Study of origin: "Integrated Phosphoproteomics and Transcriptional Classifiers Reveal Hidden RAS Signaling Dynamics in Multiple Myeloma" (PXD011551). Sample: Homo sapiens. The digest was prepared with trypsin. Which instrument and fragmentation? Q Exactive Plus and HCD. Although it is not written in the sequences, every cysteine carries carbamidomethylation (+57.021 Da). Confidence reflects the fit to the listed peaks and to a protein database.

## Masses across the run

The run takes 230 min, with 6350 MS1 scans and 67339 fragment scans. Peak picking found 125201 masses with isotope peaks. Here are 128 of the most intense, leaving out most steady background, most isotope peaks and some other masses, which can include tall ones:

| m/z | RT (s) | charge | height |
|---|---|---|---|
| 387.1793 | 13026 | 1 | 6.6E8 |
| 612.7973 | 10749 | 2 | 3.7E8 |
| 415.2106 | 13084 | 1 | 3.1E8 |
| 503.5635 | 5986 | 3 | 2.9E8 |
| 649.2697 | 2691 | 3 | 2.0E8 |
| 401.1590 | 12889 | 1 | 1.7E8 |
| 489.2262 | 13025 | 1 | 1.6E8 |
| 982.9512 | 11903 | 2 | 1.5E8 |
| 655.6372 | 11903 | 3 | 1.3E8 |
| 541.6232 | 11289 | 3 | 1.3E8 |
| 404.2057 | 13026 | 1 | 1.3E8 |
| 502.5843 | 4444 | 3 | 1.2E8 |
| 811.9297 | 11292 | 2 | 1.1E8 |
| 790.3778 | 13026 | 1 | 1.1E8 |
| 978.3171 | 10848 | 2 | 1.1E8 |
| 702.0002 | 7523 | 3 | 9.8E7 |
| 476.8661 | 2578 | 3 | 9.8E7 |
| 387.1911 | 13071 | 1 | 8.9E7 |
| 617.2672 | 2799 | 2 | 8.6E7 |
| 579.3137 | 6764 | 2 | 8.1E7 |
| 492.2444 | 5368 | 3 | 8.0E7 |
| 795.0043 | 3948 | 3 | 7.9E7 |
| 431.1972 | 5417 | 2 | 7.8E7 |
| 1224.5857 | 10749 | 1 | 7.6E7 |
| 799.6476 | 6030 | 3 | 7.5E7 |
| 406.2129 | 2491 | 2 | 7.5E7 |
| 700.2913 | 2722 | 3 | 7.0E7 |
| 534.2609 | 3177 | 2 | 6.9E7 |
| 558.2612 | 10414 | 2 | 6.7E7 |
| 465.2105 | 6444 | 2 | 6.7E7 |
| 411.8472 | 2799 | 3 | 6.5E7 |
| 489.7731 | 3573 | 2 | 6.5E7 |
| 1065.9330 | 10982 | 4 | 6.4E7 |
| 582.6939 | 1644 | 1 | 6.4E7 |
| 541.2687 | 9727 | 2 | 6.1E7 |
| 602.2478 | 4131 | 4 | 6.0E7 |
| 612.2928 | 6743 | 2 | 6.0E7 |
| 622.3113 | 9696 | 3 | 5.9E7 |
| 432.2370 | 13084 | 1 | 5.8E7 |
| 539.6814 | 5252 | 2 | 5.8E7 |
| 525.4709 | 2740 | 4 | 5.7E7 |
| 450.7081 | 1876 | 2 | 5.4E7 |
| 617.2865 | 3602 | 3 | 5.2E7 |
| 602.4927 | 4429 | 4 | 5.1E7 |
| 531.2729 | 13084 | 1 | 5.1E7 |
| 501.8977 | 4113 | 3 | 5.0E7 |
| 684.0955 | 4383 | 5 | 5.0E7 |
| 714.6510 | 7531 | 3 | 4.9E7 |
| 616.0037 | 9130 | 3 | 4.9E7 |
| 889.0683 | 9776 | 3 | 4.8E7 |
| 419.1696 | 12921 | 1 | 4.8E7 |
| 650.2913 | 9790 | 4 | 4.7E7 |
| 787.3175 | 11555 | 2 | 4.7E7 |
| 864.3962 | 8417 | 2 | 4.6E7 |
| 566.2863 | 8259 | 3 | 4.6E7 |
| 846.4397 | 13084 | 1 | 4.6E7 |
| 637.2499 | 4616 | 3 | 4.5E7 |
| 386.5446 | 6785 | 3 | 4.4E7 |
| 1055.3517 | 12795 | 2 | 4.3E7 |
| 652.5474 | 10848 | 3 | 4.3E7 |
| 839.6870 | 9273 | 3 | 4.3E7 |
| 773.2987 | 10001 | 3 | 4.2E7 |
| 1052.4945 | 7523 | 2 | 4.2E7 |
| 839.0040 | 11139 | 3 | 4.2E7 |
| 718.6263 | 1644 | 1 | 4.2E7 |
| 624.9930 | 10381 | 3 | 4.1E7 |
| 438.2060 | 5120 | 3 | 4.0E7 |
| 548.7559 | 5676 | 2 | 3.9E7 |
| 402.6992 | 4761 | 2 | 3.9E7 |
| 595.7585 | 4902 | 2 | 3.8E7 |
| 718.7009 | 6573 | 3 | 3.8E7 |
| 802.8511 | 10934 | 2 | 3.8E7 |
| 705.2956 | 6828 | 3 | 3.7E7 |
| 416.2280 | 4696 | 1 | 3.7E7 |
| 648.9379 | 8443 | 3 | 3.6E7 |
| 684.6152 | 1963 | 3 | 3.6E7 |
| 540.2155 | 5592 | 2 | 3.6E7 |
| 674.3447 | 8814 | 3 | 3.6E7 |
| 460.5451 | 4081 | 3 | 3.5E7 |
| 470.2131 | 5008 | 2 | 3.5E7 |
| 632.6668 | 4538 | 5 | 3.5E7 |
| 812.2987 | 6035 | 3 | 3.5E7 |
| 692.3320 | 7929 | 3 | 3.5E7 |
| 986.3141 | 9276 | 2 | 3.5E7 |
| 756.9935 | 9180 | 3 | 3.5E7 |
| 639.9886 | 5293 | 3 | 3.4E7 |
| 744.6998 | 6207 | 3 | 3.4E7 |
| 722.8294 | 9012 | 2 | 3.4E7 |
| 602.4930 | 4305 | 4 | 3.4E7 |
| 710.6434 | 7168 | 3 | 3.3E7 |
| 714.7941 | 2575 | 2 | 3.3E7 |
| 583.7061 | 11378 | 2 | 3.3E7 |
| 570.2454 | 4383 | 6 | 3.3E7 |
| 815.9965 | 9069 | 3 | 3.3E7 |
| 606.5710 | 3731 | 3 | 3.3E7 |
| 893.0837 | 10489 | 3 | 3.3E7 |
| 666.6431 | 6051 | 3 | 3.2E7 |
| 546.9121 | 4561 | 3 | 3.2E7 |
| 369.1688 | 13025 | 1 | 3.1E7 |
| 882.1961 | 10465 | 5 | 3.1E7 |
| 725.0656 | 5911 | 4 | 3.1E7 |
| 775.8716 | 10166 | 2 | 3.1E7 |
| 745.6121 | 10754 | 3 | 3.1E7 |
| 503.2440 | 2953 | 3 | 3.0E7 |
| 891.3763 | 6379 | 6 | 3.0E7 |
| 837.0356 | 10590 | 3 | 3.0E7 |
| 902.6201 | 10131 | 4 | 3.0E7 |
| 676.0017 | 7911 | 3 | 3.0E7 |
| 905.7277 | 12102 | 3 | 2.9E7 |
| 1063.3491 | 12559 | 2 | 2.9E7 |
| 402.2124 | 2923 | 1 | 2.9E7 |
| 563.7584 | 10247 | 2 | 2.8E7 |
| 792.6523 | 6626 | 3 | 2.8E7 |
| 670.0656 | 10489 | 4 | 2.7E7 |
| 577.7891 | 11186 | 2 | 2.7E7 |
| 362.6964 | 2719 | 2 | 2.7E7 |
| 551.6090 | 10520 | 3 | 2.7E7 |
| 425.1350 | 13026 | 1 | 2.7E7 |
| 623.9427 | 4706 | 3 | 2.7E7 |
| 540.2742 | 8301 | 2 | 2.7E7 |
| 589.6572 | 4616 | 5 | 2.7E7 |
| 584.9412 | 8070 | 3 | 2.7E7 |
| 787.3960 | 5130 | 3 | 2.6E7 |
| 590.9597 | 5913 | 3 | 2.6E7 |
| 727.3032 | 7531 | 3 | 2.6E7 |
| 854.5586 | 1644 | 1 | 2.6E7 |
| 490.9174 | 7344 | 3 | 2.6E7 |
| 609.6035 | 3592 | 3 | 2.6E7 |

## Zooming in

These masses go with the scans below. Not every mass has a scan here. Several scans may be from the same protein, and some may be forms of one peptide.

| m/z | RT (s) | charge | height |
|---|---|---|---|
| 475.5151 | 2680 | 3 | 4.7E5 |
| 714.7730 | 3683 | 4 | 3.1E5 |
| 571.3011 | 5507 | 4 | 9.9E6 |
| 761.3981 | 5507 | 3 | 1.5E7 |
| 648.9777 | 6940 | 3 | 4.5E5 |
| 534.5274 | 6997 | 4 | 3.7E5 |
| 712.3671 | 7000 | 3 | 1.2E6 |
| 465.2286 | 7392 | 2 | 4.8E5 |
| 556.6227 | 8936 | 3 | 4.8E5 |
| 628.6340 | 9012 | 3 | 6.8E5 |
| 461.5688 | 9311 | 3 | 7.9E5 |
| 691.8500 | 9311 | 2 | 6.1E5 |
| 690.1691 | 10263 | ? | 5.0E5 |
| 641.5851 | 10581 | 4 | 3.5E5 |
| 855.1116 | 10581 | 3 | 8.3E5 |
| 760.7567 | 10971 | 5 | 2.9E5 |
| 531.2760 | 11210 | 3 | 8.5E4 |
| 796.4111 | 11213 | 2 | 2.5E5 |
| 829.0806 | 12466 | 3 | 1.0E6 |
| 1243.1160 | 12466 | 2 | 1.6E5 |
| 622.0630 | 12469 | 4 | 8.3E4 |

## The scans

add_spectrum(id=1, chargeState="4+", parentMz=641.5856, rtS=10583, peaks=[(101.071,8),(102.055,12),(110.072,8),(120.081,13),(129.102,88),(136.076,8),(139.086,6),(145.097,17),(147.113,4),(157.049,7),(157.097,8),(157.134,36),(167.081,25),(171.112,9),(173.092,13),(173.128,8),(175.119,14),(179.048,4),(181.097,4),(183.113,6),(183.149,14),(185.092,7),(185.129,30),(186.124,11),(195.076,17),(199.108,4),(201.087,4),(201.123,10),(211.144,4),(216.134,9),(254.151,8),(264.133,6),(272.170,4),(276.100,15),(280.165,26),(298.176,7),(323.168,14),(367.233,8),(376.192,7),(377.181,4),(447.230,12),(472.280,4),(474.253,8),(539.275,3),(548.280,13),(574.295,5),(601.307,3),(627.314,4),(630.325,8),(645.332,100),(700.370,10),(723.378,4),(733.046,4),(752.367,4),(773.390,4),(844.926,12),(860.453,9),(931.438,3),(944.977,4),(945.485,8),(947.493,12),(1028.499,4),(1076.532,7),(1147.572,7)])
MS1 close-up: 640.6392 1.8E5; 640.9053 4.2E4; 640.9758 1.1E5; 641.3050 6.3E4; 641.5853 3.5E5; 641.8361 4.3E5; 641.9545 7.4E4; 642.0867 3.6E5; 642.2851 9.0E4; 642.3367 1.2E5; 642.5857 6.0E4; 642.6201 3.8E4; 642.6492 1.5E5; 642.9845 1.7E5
Interpreted peaks:
175.119 → y1+ +R
376.192 → y4+ +GGS
447.230 → y5+ +A
548.280 → y6+ +T
645.332 → y7+ +P
323.168 → y7++
860.453 → y9+ +SK
947.493 → y10+ +S
474.253 → y10++
1076.532 → y11+ +E
1147.572 → y12+ +A
574.295 → y12++
752.367 → y15++ +ENL
844.926 → y17++ +GK
601.307 → y18+++ +L
944.977 → y19++ +S
630.325 → y19+++
700.370 → y21+++ +PL
185.129 → b2+ +LA
627.314 → y7-H2O+
367.233 → b4-H3PO4+
157.134 → a2+
145.097 → int TA-CO
171.112 → int LG
173.092 → int TA
173.128 → int LS-CO
181.097 → int PT-H2O
183.113 → int LS-H2O
183.149 → int PL-CO
186.124 → int GK
199.108 → int PT
201.087 → int AE
201.123 → int LS
211.144 → int PL
216.134 → int SK
280.165 → int PLS-H2O
298.176 → int PLS
102.055 → imm. E
945.485 → y19++ M+1
Best hit: LALS(ph)PLSLGKENLAESSKPTAGGSR
Confidence in the match: 95%
From: Centromere protein F (CENPF, P49454)

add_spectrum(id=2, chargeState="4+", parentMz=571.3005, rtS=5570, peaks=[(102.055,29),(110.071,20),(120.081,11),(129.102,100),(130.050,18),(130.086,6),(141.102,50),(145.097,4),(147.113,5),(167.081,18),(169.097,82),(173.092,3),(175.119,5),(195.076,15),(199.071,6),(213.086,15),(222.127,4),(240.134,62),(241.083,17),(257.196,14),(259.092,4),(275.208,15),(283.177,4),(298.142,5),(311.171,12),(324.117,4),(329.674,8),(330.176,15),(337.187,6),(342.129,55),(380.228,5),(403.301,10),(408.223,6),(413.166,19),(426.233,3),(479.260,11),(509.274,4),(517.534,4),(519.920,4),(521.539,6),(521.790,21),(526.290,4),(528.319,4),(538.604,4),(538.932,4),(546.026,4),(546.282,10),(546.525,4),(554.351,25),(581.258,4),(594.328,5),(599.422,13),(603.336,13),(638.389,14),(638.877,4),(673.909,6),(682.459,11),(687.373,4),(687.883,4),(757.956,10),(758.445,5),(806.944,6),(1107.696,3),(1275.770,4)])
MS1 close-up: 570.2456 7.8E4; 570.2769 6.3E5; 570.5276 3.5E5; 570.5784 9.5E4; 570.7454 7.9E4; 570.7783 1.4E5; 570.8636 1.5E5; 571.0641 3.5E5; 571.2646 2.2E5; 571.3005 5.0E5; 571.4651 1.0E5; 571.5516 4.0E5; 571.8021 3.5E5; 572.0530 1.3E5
Interpreted peaks:
147.113 → y1+ +K
275.208 → y2+ +K
380.228 → y6++
757.956 → y13++
259.092 → b2+ +EE
129.102 → y1-H2O+
130.086 → y1-NH3+
257.196 → y2-H2O+
241.083 → b2-H2O+
102.055 → a1+
Best hit: EELNNS(ph)LKATTQILEELKK with an M+1 precursor
Confidence in the match: 60%
Alternatives: EELNNSLKATT(ph)QILEELKK with an M+1 precursor [10%]; EELNNSLKAT(ph)TQILEELKK with an M+1 precursor [10%]
These differ only in where the modification sits.
From: Centromere protein F (CENPF, P49454), if the peptide is right

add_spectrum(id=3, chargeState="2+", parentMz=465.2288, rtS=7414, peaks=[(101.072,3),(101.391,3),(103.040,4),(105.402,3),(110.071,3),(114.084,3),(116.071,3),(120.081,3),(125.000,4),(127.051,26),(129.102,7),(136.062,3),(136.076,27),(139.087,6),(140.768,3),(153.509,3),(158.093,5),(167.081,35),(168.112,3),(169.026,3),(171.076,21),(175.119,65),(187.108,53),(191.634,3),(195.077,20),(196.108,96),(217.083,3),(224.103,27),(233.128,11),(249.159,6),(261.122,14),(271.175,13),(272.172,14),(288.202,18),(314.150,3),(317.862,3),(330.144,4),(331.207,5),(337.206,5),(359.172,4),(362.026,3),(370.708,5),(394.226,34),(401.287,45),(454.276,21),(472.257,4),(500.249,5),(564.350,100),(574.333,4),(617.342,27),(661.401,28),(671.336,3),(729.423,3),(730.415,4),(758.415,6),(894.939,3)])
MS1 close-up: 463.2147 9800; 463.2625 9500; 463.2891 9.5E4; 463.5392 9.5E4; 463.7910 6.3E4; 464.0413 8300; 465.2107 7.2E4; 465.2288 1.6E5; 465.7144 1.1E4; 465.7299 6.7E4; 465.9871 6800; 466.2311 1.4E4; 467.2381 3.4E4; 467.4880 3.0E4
Interpreted peaks:
175.119 → y1+ +R
288.202 → y2+ +L
401.287 → y3+ +I
564.350 → y4+ +Y
661.401 → y5+ +P
331.207 → y5++
158.093 → y1-NH3+
271.175 → y2-NH3+
171.076 → b2-H3PO4+
136.076 → imm. Y
Best hit: TS(ph)PYILR
Confidence in the match: 85%
Alternatives: T(ph)SPYILR [15%]
These differ only in where the modification sits.
From: Centromere protein F (CENPF, P49454)

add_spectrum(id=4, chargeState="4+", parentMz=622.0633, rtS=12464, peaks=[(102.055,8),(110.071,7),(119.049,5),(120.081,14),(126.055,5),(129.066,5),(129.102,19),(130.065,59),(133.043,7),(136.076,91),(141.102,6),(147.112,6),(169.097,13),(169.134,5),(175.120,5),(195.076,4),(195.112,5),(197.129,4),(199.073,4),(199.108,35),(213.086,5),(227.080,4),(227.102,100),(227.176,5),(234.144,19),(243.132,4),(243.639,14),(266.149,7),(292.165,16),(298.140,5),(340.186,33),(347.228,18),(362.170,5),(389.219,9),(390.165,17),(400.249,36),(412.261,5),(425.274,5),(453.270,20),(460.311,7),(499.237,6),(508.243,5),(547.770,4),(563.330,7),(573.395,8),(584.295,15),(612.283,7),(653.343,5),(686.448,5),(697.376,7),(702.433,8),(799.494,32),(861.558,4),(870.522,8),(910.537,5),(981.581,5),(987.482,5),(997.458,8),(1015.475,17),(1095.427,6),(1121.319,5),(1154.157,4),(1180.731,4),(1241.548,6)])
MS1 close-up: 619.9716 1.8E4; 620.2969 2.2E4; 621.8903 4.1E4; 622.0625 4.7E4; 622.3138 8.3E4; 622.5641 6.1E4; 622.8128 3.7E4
Interpreted peaks:
147.112 → y1+ +K
234.144 → y2+ +S
347.228 → y3+ +L
460.311 → y4+ +I
573.395 → y5+ +I
702.433 → y6+ +E
799.494 → y7+ +P
400.249 → y7++
870.522 → y8+ +A
129.102 → y1-H2O+
584.295 → b5-H3PO4+
697.376 → b6-H3PO4+
1015.475 → b9-H3PO4+
508.243 → b9-H3PO4++
298.140 → int APE
340.186 → int PEI
390.165 → int PEY
453.270 → int PEII
102.055 → imm. E
133.043 → imm. C(cam)
136.076 → imm. Y
Best hit: GRTWT(ph)LCGTPEYLAPEIILSK
Confidence in the match: 45%
Alternatives: GRT(ph)WTLCGTPEYLAPEIILSK [35%]; GRTWTLCGT(ph)PEYLAPEIILSK [20%]
These differ only in where the modification sits.
From: cAMP-dependent protein kinase catalytic subunit alpha (PRKACA, P17612) (or a close relative)

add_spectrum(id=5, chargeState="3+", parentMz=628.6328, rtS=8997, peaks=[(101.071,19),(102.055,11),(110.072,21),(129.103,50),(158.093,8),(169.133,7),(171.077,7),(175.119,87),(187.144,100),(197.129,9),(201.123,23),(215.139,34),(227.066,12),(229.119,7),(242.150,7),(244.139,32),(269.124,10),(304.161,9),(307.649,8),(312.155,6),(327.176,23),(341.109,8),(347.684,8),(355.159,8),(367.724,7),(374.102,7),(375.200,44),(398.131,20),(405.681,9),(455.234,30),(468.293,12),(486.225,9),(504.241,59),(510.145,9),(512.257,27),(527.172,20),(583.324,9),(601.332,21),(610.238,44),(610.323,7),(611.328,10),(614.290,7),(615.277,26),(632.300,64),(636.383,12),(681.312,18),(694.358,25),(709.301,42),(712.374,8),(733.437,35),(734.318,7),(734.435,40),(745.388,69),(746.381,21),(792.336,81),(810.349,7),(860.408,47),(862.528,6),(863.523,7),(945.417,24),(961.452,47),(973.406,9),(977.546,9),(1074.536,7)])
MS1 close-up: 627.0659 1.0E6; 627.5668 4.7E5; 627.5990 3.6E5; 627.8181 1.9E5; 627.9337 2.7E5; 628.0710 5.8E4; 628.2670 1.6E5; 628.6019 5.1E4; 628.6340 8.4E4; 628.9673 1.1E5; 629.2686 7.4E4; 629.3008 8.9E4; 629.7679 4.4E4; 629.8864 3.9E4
Interpreted peaks:
175.119 → y1+ +R
304.161 → y2+ +E
375.200 → y3+ +A
504.241 → y4+ +E
632.300 → y5+ +Q
745.388 → y6+ +L
860.408 → y7+ +D
961.452 → y8+ +T
1074.536 → y9+ +L
244.139 → b2+ +RS
610.238 → b5+ +T(ph)QG
709.301 → b6+ +V
355.159 → b6++
810.349 → b7+ +T
405.681 → b7++
158.093 → y1-NH3+
486.225 → y4-H2O+
614.290 → y5-H2O+
615.277 → y5-NH3+
307.649 → y5-H2O++
327.176 → b3-H3PO4+
455.234 → b4-H3PO4+
512.257 → b5-H3PO4+
611.328 → b6-H3PO4+
712.374 → b7-H3PO4+
792.336 → b7-H2O+
681.312 → a6+
187.144 → int TL-CO
197.129 → int TL-H2O
201.123 → int VT
215.139 → int TL
229.119 → int DL
242.150 → int LQ
101.071 → imm. Q
102.055 → imm. E
Best hit: RST(ph)QGVTLTDLQEAER
Confidence in the match: 75%
Alternatives: RS(ph)TQGVTLTDLQEAER [25%]
These differ only in where the modification sits.
From: Protein phosphatase 1 regulatory subunit 12B (PPP1R12B, O60237)

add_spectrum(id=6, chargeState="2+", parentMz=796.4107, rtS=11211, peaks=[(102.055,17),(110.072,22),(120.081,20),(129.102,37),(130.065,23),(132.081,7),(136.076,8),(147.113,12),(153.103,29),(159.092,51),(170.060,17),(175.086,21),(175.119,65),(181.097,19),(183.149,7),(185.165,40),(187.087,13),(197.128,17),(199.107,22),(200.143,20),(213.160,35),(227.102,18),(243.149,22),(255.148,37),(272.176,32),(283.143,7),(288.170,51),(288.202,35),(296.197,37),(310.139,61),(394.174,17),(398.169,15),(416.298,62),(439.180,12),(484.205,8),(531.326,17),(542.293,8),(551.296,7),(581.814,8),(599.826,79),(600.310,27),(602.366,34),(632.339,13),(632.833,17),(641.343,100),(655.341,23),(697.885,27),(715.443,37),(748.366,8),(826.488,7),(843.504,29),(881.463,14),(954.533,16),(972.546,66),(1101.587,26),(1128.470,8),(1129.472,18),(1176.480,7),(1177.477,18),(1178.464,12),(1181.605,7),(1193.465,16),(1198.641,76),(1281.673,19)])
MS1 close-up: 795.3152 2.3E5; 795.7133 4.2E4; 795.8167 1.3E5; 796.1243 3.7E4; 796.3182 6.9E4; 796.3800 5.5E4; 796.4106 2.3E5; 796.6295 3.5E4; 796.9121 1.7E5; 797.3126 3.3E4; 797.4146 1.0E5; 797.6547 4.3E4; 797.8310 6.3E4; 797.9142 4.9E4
Interpreted peaks:
175.119 → y1+ +R
288.202 → y2+ +L
416.298 → y3+ +K
531.326 → y4+ +D
602.366 → y5+ +A
715.443 → y6+ +L
843.504 → y7+ +Q
972.546 → y8+ +E
1101.587 → y9+ +E
551.296 → y9++
1198.641 → y10+ +P
599.826 → y10++
213.160 → b2+ +VL
394.174 → b3+ +T(ph)
954.533 → y8-H2O+
542.293 → y9-H2O++
1181.605 → y10-NH3+
1281.673 → y11-H3PO4+
641.343 → y11-H3PO4++
697.885 → y12-H3PO4++
296.197 → b3-H3PO4+
185.165 → a2+
199.107 → int PE-CO
227.102 → int PE
484.205 → int PEEQ
102.055 → imm. E
Best hit: VLT(ph)PEEQLADKLR
Confidence in the match: 99%
From: Eukaryotic translation initiation factor 3 subunit J (EIF3J, O75822)

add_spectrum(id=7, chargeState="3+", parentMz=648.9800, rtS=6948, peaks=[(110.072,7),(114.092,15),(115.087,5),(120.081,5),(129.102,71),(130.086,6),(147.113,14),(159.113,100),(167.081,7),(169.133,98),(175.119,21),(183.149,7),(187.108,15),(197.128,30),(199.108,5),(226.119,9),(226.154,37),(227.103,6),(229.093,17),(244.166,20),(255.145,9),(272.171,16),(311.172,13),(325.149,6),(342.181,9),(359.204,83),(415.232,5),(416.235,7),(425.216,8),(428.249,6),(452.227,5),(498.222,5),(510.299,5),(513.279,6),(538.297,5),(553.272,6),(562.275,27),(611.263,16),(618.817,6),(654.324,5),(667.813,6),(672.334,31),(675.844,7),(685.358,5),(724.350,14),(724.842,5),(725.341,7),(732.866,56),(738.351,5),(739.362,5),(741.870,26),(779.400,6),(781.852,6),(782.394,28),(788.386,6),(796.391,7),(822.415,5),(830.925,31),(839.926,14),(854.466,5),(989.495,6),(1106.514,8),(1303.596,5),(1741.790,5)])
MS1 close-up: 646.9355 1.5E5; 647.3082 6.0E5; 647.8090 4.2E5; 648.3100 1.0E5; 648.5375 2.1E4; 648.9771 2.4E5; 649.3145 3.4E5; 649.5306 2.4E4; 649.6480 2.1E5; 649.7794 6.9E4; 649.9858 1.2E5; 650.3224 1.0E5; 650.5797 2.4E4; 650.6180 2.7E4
Interpreted peaks:
175.119 → y1+ +R
272.171 → y2+ +P
359.204 → y3+ +S
672.334 → y6+ +PTD
498.222 → y8++ +RS(ph)
611.263 → y10++ +PE
667.813 → y11++ +L
724.842 → y12++ +N
781.852 → y13++ +N
187.108 → b2+ +SV
255.145 → y2-NH3+
342.181 → y3-NH3+
654.324 → y6-H2O+
562.275 → y10-H3PO4++
618.817 → y11-H3PO4++
675.844 → y12-H3PO4++
732.866 → y13-H3PO4++
782.394 → y14-H3PO4++
1741.790 → y15-NH3+
830.925 → y15-H3PO4++
788.386 → b15-H3PO4++
159.113 → a2+
169.133 → int VP-CO
197.128 → int VP
199.108 → int PT
227.103 → int PE
229.093 → int NN
311.172 → int PVN
425.216 → int PVNN
538.297 → int PVNNL
725.341 → y12++ M+1
Best hit: SVPVNNLPERS(ph)PTDSPR
Confidence in the match: 98%
From: Centromere protein F (CENPF, P49454)

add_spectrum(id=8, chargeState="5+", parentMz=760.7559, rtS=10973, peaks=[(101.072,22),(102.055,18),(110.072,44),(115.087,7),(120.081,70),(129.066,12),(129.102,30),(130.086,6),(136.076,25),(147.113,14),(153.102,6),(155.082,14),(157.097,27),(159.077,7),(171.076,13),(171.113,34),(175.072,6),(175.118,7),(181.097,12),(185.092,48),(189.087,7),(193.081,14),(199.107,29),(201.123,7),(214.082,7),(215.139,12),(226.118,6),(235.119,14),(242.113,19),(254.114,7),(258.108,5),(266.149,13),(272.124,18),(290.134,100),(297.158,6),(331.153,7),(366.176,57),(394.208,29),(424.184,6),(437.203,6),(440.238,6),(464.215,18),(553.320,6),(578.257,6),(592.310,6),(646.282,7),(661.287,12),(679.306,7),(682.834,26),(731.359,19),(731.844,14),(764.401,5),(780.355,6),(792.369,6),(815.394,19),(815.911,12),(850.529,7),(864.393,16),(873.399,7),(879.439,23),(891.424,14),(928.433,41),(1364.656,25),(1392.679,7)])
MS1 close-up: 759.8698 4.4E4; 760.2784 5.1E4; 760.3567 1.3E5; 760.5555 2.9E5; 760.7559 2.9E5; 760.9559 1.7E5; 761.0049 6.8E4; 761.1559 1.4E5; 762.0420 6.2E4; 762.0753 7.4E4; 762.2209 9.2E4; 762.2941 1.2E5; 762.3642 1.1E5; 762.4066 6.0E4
Interpreted peaks:
193.081 → y2+ +SS
290.134 → y3+ +P
437.203 → y4+ +F
366.176 → b3+ +VEH
792.369 → b8+
891.424 → b9+ +V
780.355 → b15++
864.393 → b17++ +PA
928.433 → b18++ +Q
175.072 → y2-H2O+
272.124 → y3-H2O+
1364.656 → b14-H3PO4+
682.834 → b14-H3PO4++
731.359 → b15-H3PO4++
815.394 → b17-H3PO4++
879.439 → b18-H3PO4++
201.123 → a2+
129.102 → int GV-CO
155.082 → int GP
157.097 → int GV
159.077 → int GT
171.113 → int LG
181.097 → int PT-H2O
185.092 → int PS
199.107 → int PT
215.139 → int TL
226.118 → int QP
235.119 → int HP
258.108 → int QE
266.149 → int PPA
394.208 → int PPAQ
424.184 → int PPDN
464.215 → int PGPPD
578.257 → int PGPPDN
592.310 → int PPAQPT
101.072 → imm. Q
102.055 → imm. E
110.072 → imm. H
120.081 → imm. F
Best hit: VEHPNGTGVLGPHS(ph)PPAQPTPGPPDNTLQETGTFPSS with an M+2 precursor
Confidence in the match: 75%
Alternatives: VEHPNGTGVLGPHS(ph)PPAQPTPGPPDN(deam)TLQETGTFPSS with an M+1 precursor [10%]
Either deamidation, or the instrument picked a heavier isotope.
From: tRNA (uracil-5-)-methyltransferase homolog A (TRMT2A, Q8IZ69)

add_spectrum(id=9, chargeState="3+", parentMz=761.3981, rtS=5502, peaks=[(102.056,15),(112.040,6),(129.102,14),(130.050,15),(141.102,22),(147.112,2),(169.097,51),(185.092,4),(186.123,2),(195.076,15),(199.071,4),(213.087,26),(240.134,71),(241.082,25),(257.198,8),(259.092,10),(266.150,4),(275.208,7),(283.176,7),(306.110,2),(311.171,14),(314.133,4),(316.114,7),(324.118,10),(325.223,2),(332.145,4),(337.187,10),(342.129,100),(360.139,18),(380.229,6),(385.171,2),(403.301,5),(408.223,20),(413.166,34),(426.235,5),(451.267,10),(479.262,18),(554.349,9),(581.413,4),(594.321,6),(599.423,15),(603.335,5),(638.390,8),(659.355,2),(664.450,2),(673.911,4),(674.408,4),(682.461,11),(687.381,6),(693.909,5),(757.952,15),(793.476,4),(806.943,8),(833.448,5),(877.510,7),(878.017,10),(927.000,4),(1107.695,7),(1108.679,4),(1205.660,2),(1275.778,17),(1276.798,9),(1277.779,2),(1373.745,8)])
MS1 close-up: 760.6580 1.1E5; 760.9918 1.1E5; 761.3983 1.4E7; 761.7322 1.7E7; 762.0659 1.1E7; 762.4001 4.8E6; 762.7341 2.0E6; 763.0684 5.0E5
Interpreted peaks:
147.112 → y1+ +K
275.208 → y2+ +K
380.229 → y6++
259.092 → b2+ +EE
129.102 → y1-H2O+
257.198 → y2-H2O+
241.082 → b2-H2O+
102.056 → a1+
Best hit: EELNNSLKATT(ph)QILEELKK with an M+1 precursor
Confidence in the match: 20%
Alternatives: EELNNS(ph)LKATTQILEELKK with an M+1 precursor [20%]; EELNNSLKAT(ph)TQILEELKK with an M+1 precursor [20%]
These differ only in where the modification sits.
From: Centromere protein F (CENPF, P49454), if the peptide is right

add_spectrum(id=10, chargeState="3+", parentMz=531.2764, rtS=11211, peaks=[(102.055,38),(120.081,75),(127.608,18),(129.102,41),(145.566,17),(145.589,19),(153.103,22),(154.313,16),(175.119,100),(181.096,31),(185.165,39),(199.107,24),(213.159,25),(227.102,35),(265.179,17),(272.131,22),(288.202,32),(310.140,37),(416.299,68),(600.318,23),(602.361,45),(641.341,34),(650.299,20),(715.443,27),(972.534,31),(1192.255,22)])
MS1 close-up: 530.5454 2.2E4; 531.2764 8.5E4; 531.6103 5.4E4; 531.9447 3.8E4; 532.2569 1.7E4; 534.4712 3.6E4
Same neutral mass as scan 6, in a different charge state and at about the same time. Shared peaks include that scan's b2+, y1+, y2+, y3+, y5+, y6+ and y8+.
Interpreted peaks:
175.119 → y1+ +R
288.202 → y2+ +L
416.299 → y3+ +K
602.361 → y5+ +AD
715.443 → y6+ +L
972.534 → y8+ +EQ
213.159 → b2+ +VL
641.341 → y11-H3PO4++
185.165 → a2+
199.107 → int PE-CO
227.102 → int PE
102.055 → imm. E
Best hit: VLT(ph)PEEQLADKLR
Confidence in the match: 99%
From: Eukaryotic translation initiation factor 3 subunit J (EIF3J, O75822)

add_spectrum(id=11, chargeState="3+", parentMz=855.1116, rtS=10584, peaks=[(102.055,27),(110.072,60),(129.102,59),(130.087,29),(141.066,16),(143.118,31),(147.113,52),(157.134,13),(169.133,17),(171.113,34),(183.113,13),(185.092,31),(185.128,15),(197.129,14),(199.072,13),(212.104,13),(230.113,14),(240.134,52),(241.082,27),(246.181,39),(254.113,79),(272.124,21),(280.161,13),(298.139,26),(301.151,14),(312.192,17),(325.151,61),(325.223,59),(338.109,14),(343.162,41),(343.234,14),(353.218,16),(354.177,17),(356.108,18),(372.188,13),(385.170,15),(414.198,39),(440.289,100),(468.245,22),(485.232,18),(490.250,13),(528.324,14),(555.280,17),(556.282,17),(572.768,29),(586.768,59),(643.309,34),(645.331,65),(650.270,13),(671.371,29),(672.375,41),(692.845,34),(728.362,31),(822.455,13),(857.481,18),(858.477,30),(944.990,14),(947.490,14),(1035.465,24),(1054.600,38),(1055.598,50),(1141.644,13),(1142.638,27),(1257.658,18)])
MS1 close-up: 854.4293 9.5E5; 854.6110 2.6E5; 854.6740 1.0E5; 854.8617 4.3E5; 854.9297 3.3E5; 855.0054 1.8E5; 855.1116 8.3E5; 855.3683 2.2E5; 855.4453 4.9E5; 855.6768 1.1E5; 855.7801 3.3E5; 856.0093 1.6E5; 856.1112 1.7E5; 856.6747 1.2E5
Same neutral mass as scan 1, at another charge and at about the same time. The peaks in common include that scan's b2+, y7+, y10+ and y19++.
Interpreted peaks:
645.331 → y7+
947.490 → y10+ +SSK
944.990 → y19++
185.128 → b2+ +LA
157.134 → a2+
822.455 → p-H3PO4+++
102.055 → imm. E
Best hit: LALS(ph)PLSLGKENLAESSKPTAGGSR
Confidence in the match: 60%
From: Centromere protein F (CENPF, P49454), if the peptide is right

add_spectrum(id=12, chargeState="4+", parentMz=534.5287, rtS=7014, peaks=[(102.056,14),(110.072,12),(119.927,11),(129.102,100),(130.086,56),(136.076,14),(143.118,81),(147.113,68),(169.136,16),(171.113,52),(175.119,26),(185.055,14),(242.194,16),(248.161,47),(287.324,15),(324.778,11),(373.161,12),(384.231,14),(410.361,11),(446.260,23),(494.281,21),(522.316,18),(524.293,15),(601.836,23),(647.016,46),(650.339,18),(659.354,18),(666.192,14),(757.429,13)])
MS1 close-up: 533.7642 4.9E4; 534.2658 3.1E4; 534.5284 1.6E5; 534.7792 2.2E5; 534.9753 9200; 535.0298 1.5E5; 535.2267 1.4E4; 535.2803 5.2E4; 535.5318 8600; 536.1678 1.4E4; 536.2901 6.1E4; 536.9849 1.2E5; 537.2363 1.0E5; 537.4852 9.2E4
Interpreted peaks:
147.113 → y1+ +K
248.161 → y2+ +T
446.260 → y4+ +PT
601.836 → y11++
659.354 → y12++ +D
171.113 → b2+ +VA
129.102 → y1-H2O+
130.086 → y1-NH3+
524.293 → b5-H3PO4+
143.118 → a2+
102.056 → imm. E
Best hit: VAQRS(ph)PVDSGTILREPTTK
Confidence in the match: 90%
From: Centromere protein F (CENPF, P49454)

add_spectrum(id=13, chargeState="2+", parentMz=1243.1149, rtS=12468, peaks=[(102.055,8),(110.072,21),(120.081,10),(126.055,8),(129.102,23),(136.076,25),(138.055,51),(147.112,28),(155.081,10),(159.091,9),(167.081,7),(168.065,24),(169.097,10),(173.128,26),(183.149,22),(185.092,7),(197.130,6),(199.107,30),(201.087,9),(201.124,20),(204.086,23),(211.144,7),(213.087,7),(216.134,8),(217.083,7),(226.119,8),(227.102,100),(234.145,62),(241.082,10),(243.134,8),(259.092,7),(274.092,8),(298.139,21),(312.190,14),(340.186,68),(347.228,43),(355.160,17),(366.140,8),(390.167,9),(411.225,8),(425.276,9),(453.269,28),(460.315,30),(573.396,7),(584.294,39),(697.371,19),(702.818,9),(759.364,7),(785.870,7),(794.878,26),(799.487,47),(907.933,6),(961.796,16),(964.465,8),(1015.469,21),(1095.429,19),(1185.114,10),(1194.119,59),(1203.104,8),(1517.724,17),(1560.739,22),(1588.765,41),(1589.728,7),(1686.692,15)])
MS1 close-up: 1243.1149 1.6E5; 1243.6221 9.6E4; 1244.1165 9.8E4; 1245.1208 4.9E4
Interpreted peaks:
147.112 → y1+ +K
234.145 → y2+ +S
347.228 → y3+ +L
460.315 → y4+ +I
573.396 → y5+ +I
799.487 → y7+ +PE
129.102 → y1-H2O+
216.134 → y2-H2O+
584.294 → b5-H3PO4+
697.371 → b6-H3PO4+
1015.469 → b9-H3PO4+
702.818 → b12-H3PO4++
1517.724 → b13-H3PO4+
759.364 → b13-H3PO4++
1588.765 → b14-H3PO4+
794.878 → b14-H3PO4++
907.933 → b16-H3PO4++
964.465 → b17-H3PO4++
1194.119 → p-H3PO4++
169.097 → int AP
173.128 → int LS-CO
199.107 → int TP
201.124 → int LS
227.102 → int PE
243.134 → int EI
298.139 → int APE
340.186 → int PEI
390.167 → int PEY
411.225 → int LAPE
453.269 → int PEII
102.055 → imm. E
136.076 → imm. Y
159.091 → imm. W
Best hit: GRTWT(ph)LCGTPEYLAPEIILSK
Confidence in the match: 80%
Alternatives: GRTWTLCGT(ph)PEYLAPEIILSK [10%]; GRT(ph)WTLCGTPEYLAPEIILSK [5%]
These differ only in where the modification sits.
From: cAMP-dependent protein kinase catalytic subunit alpha (PRKACA, P17612) (or a close relative)

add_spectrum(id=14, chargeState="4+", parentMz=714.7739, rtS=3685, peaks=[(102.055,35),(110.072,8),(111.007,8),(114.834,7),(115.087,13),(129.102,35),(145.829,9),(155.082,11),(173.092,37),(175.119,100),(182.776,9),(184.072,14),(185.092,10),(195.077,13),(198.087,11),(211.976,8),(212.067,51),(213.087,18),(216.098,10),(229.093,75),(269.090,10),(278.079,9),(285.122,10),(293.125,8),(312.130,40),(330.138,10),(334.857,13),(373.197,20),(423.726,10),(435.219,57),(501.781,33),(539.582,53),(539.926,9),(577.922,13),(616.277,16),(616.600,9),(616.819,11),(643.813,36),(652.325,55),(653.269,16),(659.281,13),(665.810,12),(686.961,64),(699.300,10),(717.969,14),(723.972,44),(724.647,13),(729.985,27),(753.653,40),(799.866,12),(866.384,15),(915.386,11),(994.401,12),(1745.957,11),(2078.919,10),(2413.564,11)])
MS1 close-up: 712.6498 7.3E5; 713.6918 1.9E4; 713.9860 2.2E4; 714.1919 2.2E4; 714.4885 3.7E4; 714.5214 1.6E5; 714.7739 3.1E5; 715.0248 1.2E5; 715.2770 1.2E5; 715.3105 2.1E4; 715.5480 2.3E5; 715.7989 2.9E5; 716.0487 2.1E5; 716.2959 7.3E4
Interpreted peaks:
175.119 → y1+ +R
423.726 → y9++
501.781 → y10++ +R
334.857 → y10+++
373.197 → y11+++ +D
652.325 → y13++ +GE
435.219 → y13+++
915.386 → y17++
229.093 → b2+ +NN
330.138 → b3+ +T
643.813 → y13-NH3++
866.384 → y17-H3PO4++
212.067 → b2-NH3+
312.130 → b3-H2O+
155.082 → int TA-H2O
173.092 → int TA
198.087 → int NT-H2O
216.098 → int NT
102.055 → imm. E
Best hit: NNTAAET(ph)EDDES(ph)DGEDRGGGTSGVRR with an M+1 precursor
Confidence in the match: 75%
Alternatives: NNT(ph)AAETEDDES(ph)DGEDRGGGTSGVRR with an M+1 precursor [15%]
These differ only in where the modification sits.
From: a variant or close relative of Nipped-B-like protein (NIPBL, Q6KC79)

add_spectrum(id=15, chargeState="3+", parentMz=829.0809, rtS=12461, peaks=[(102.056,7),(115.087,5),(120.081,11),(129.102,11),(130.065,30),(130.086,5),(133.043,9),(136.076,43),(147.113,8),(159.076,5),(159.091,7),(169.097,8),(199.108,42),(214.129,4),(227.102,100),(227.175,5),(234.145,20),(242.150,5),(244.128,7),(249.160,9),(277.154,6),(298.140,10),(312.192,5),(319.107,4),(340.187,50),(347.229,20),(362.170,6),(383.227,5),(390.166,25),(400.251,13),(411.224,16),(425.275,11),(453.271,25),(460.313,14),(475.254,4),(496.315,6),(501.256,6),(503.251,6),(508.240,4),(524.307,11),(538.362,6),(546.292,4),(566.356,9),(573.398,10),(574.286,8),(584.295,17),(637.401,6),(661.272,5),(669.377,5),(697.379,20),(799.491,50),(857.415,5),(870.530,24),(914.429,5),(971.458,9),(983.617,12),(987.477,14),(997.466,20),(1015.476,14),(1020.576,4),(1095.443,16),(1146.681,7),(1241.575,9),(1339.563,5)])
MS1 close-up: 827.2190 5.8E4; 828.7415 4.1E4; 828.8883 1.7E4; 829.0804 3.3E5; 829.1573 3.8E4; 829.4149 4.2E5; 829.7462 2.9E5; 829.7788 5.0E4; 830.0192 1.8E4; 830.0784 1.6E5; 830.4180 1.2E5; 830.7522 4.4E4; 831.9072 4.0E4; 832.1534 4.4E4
Interpreted peaks:
147.113 → y1+ +K
234.145 → y2+ +S
347.229 → y3+ +L
460.313 → y4+ +I
573.398 → y5+ +I
799.491 → y7+ +PE
400.251 → y7++
870.530 → y8+ +A
983.617 → y9+ +L
1146.681 → y10+ +Y
214.129 → b2+ +GR
501.256 → b4+ +TW
1339.563 → b11+
129.102 → y1-H2O+
130.086 → y1-NH3+
584.295 → b5-H3PO4+
697.379 → b6-H3PO4+
857.415 → b7-H3PO4+
914.429 → b8-H3PO4+
1015.476 → b9-H3PO4+
1095.443 → b9-H2O+
508.240 → b9-H3PO4++
1241.575 → b11-H3PO4+
661.272 → b11-H2O++
298.140 → int APE
319.107 → int CGT
340.187 → int PEI
390.166 → int PEY
411.224 → int LAPE
453.271 → int PEII
503.251 → int PEYL
566.356 → int PEIIL
574.286 → int PEYLA
102.056 → imm. E
133.043 → imm. C(cam)
136.076 → imm. Y
159.091 → imm. W
Best hit: GRTWT(ph)LCGTPEYLAPEIILSK
Confidence in the match: 95%
Alternatives: GRT(ph)WTLCGTPEYLAPEIILSK [5%]
These differ only in where the modification sits.
From: cAMP-dependent protein kinase catalytic subunit alpha (PRKACA, P17612) (or a close relative)

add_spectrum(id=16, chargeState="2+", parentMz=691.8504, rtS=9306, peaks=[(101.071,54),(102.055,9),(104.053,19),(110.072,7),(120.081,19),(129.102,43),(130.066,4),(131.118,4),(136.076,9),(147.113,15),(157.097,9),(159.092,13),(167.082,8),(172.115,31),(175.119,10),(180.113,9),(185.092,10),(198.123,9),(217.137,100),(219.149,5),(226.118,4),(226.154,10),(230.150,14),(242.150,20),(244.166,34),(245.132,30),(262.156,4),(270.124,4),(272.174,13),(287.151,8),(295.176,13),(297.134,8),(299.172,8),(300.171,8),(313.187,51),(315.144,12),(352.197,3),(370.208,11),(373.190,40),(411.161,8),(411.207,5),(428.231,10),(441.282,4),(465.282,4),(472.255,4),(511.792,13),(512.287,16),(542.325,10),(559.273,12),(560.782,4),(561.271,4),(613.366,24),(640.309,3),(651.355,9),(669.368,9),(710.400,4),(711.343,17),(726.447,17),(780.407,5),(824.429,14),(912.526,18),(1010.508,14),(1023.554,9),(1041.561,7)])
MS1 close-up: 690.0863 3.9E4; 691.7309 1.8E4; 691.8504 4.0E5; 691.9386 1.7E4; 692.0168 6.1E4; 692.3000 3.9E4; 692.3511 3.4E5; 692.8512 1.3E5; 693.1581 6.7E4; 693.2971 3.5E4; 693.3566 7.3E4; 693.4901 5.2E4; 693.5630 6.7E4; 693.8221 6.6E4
Interpreted peaks:
147.113 → y1+ +K
244.166 → y2+ +P
411.161 → y3+ +S(ph)
640.309 → y5+ +TK
711.343 → y6+ +A
824.429 → y7+ +L
1010.508 → y8+ +W
245.132 → b2+ +ML
373.190 → b3+ +Q
559.273 → b4+ +W
129.102 → y1-H2O+
226.154 → y2-H2O+
313.187 → y3-H3PO4+
441.282 → y4-H3PO4+
542.325 → y5-H3PO4+
613.366 → y6-H3PO4+
726.447 → y7-H3PO4+
912.526 → y8-H3PO4+
560.782 → y9-H2O++
1041.561 → b9-H3PO4+
217.137 → a2+
230.150 → int TK
242.150 → int LQ
272.174 → int WL-CO
287.151 → int QW-CO
300.171 → int WL
315.144 → int QW
428.231 → int LQW
472.255 → int WLAT
101.071 → imm. Q
104.053 → imm. M
159.092 → imm. W
Best hit: MLQWLATKS(ph)PK
Confidence in the match: 99%
From: Abasic site processing protein HMCES (HMCES, Q96FZ2)

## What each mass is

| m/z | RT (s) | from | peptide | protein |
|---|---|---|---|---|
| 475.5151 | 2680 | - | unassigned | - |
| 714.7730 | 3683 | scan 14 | NNTAAET(ph)EDDES(ph)DGEDRGGGTSGVRR with an M+1 precursor (site uncertain) | a variant or close relative of NIPBL |
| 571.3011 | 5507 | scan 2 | EELNNS(ph)LKATTQILEELKK with an M+1 precursor (uncertain) | CENPF, if the peptide is right |
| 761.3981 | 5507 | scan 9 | EELNNSLKATT(ph)QILEELKK with an M+1 precursor (only a guess) | CENPF, if the peptide is right |
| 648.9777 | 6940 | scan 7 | SVPVNNLPERS(ph)PTDSPR | CENPF |
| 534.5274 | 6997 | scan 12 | VAQRS(ph)PVDSGTILREPTTK | CENPF |
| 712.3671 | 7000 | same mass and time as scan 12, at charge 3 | VAQRS(ph)PVDSGTILREPTTK | CENPF |
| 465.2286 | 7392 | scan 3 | TS(ph)PYILR (site uncertain) | CENPF |
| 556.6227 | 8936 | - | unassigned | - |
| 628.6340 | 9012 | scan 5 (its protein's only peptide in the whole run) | RST(ph)QGVTLTDLQEAER (site uncertain) | PPP1R12B (rests on one peptide) |
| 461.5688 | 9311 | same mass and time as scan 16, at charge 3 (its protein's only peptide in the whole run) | MLQWLATKS(ph)PK | HMCES (rests on one peptide) |
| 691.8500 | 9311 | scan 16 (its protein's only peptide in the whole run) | MLQWLATKS(ph)PK | HMCES (rests on one peptide) |
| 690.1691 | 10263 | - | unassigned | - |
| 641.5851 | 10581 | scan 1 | LALS(ph)PLSLGKENLAESSKPTAGGSR | CENPF |
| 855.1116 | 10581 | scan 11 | LALS(ph)PLSLGKENLAESSKPTAGGSR (uncertain) | CENPF, if the peptide is right |
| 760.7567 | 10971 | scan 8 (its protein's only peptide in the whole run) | VEHPNGTGVLGPHS(ph)PPAQPTPGPPDNTLQETGTFPSS with an M+2 precursor (uncertain) | TRMT2A (rests on one peptide) |
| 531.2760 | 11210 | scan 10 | VLT(ph)PEEQLADKLR | EIF3J |
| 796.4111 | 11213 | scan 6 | VLT(ph)PEEQLADKLR | EIF3J |
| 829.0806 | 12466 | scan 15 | GRTWT(ph)LCGTPEYLAPEIILSK (site uncertain) | PRKACA (or a close relative) |
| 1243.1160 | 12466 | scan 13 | GRTWT(ph)LCGTPEYLAPEIILSK (site uncertain) | PRKACA (or a close relative) |
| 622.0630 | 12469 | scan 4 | GRTWT(ph)LCGTPEYLAPEIILSK (site uncertain) | PRKACA (or a close relative) |

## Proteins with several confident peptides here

- Scans 1, 3, 7 and 12: 4 peptides of Centromere protein F (CENPF, P49454). These scans cover residues 2997-3003, 3020-3044 and 3050-3085 of its 3114 residues. Scans 2, 9 and 11 may belong here too.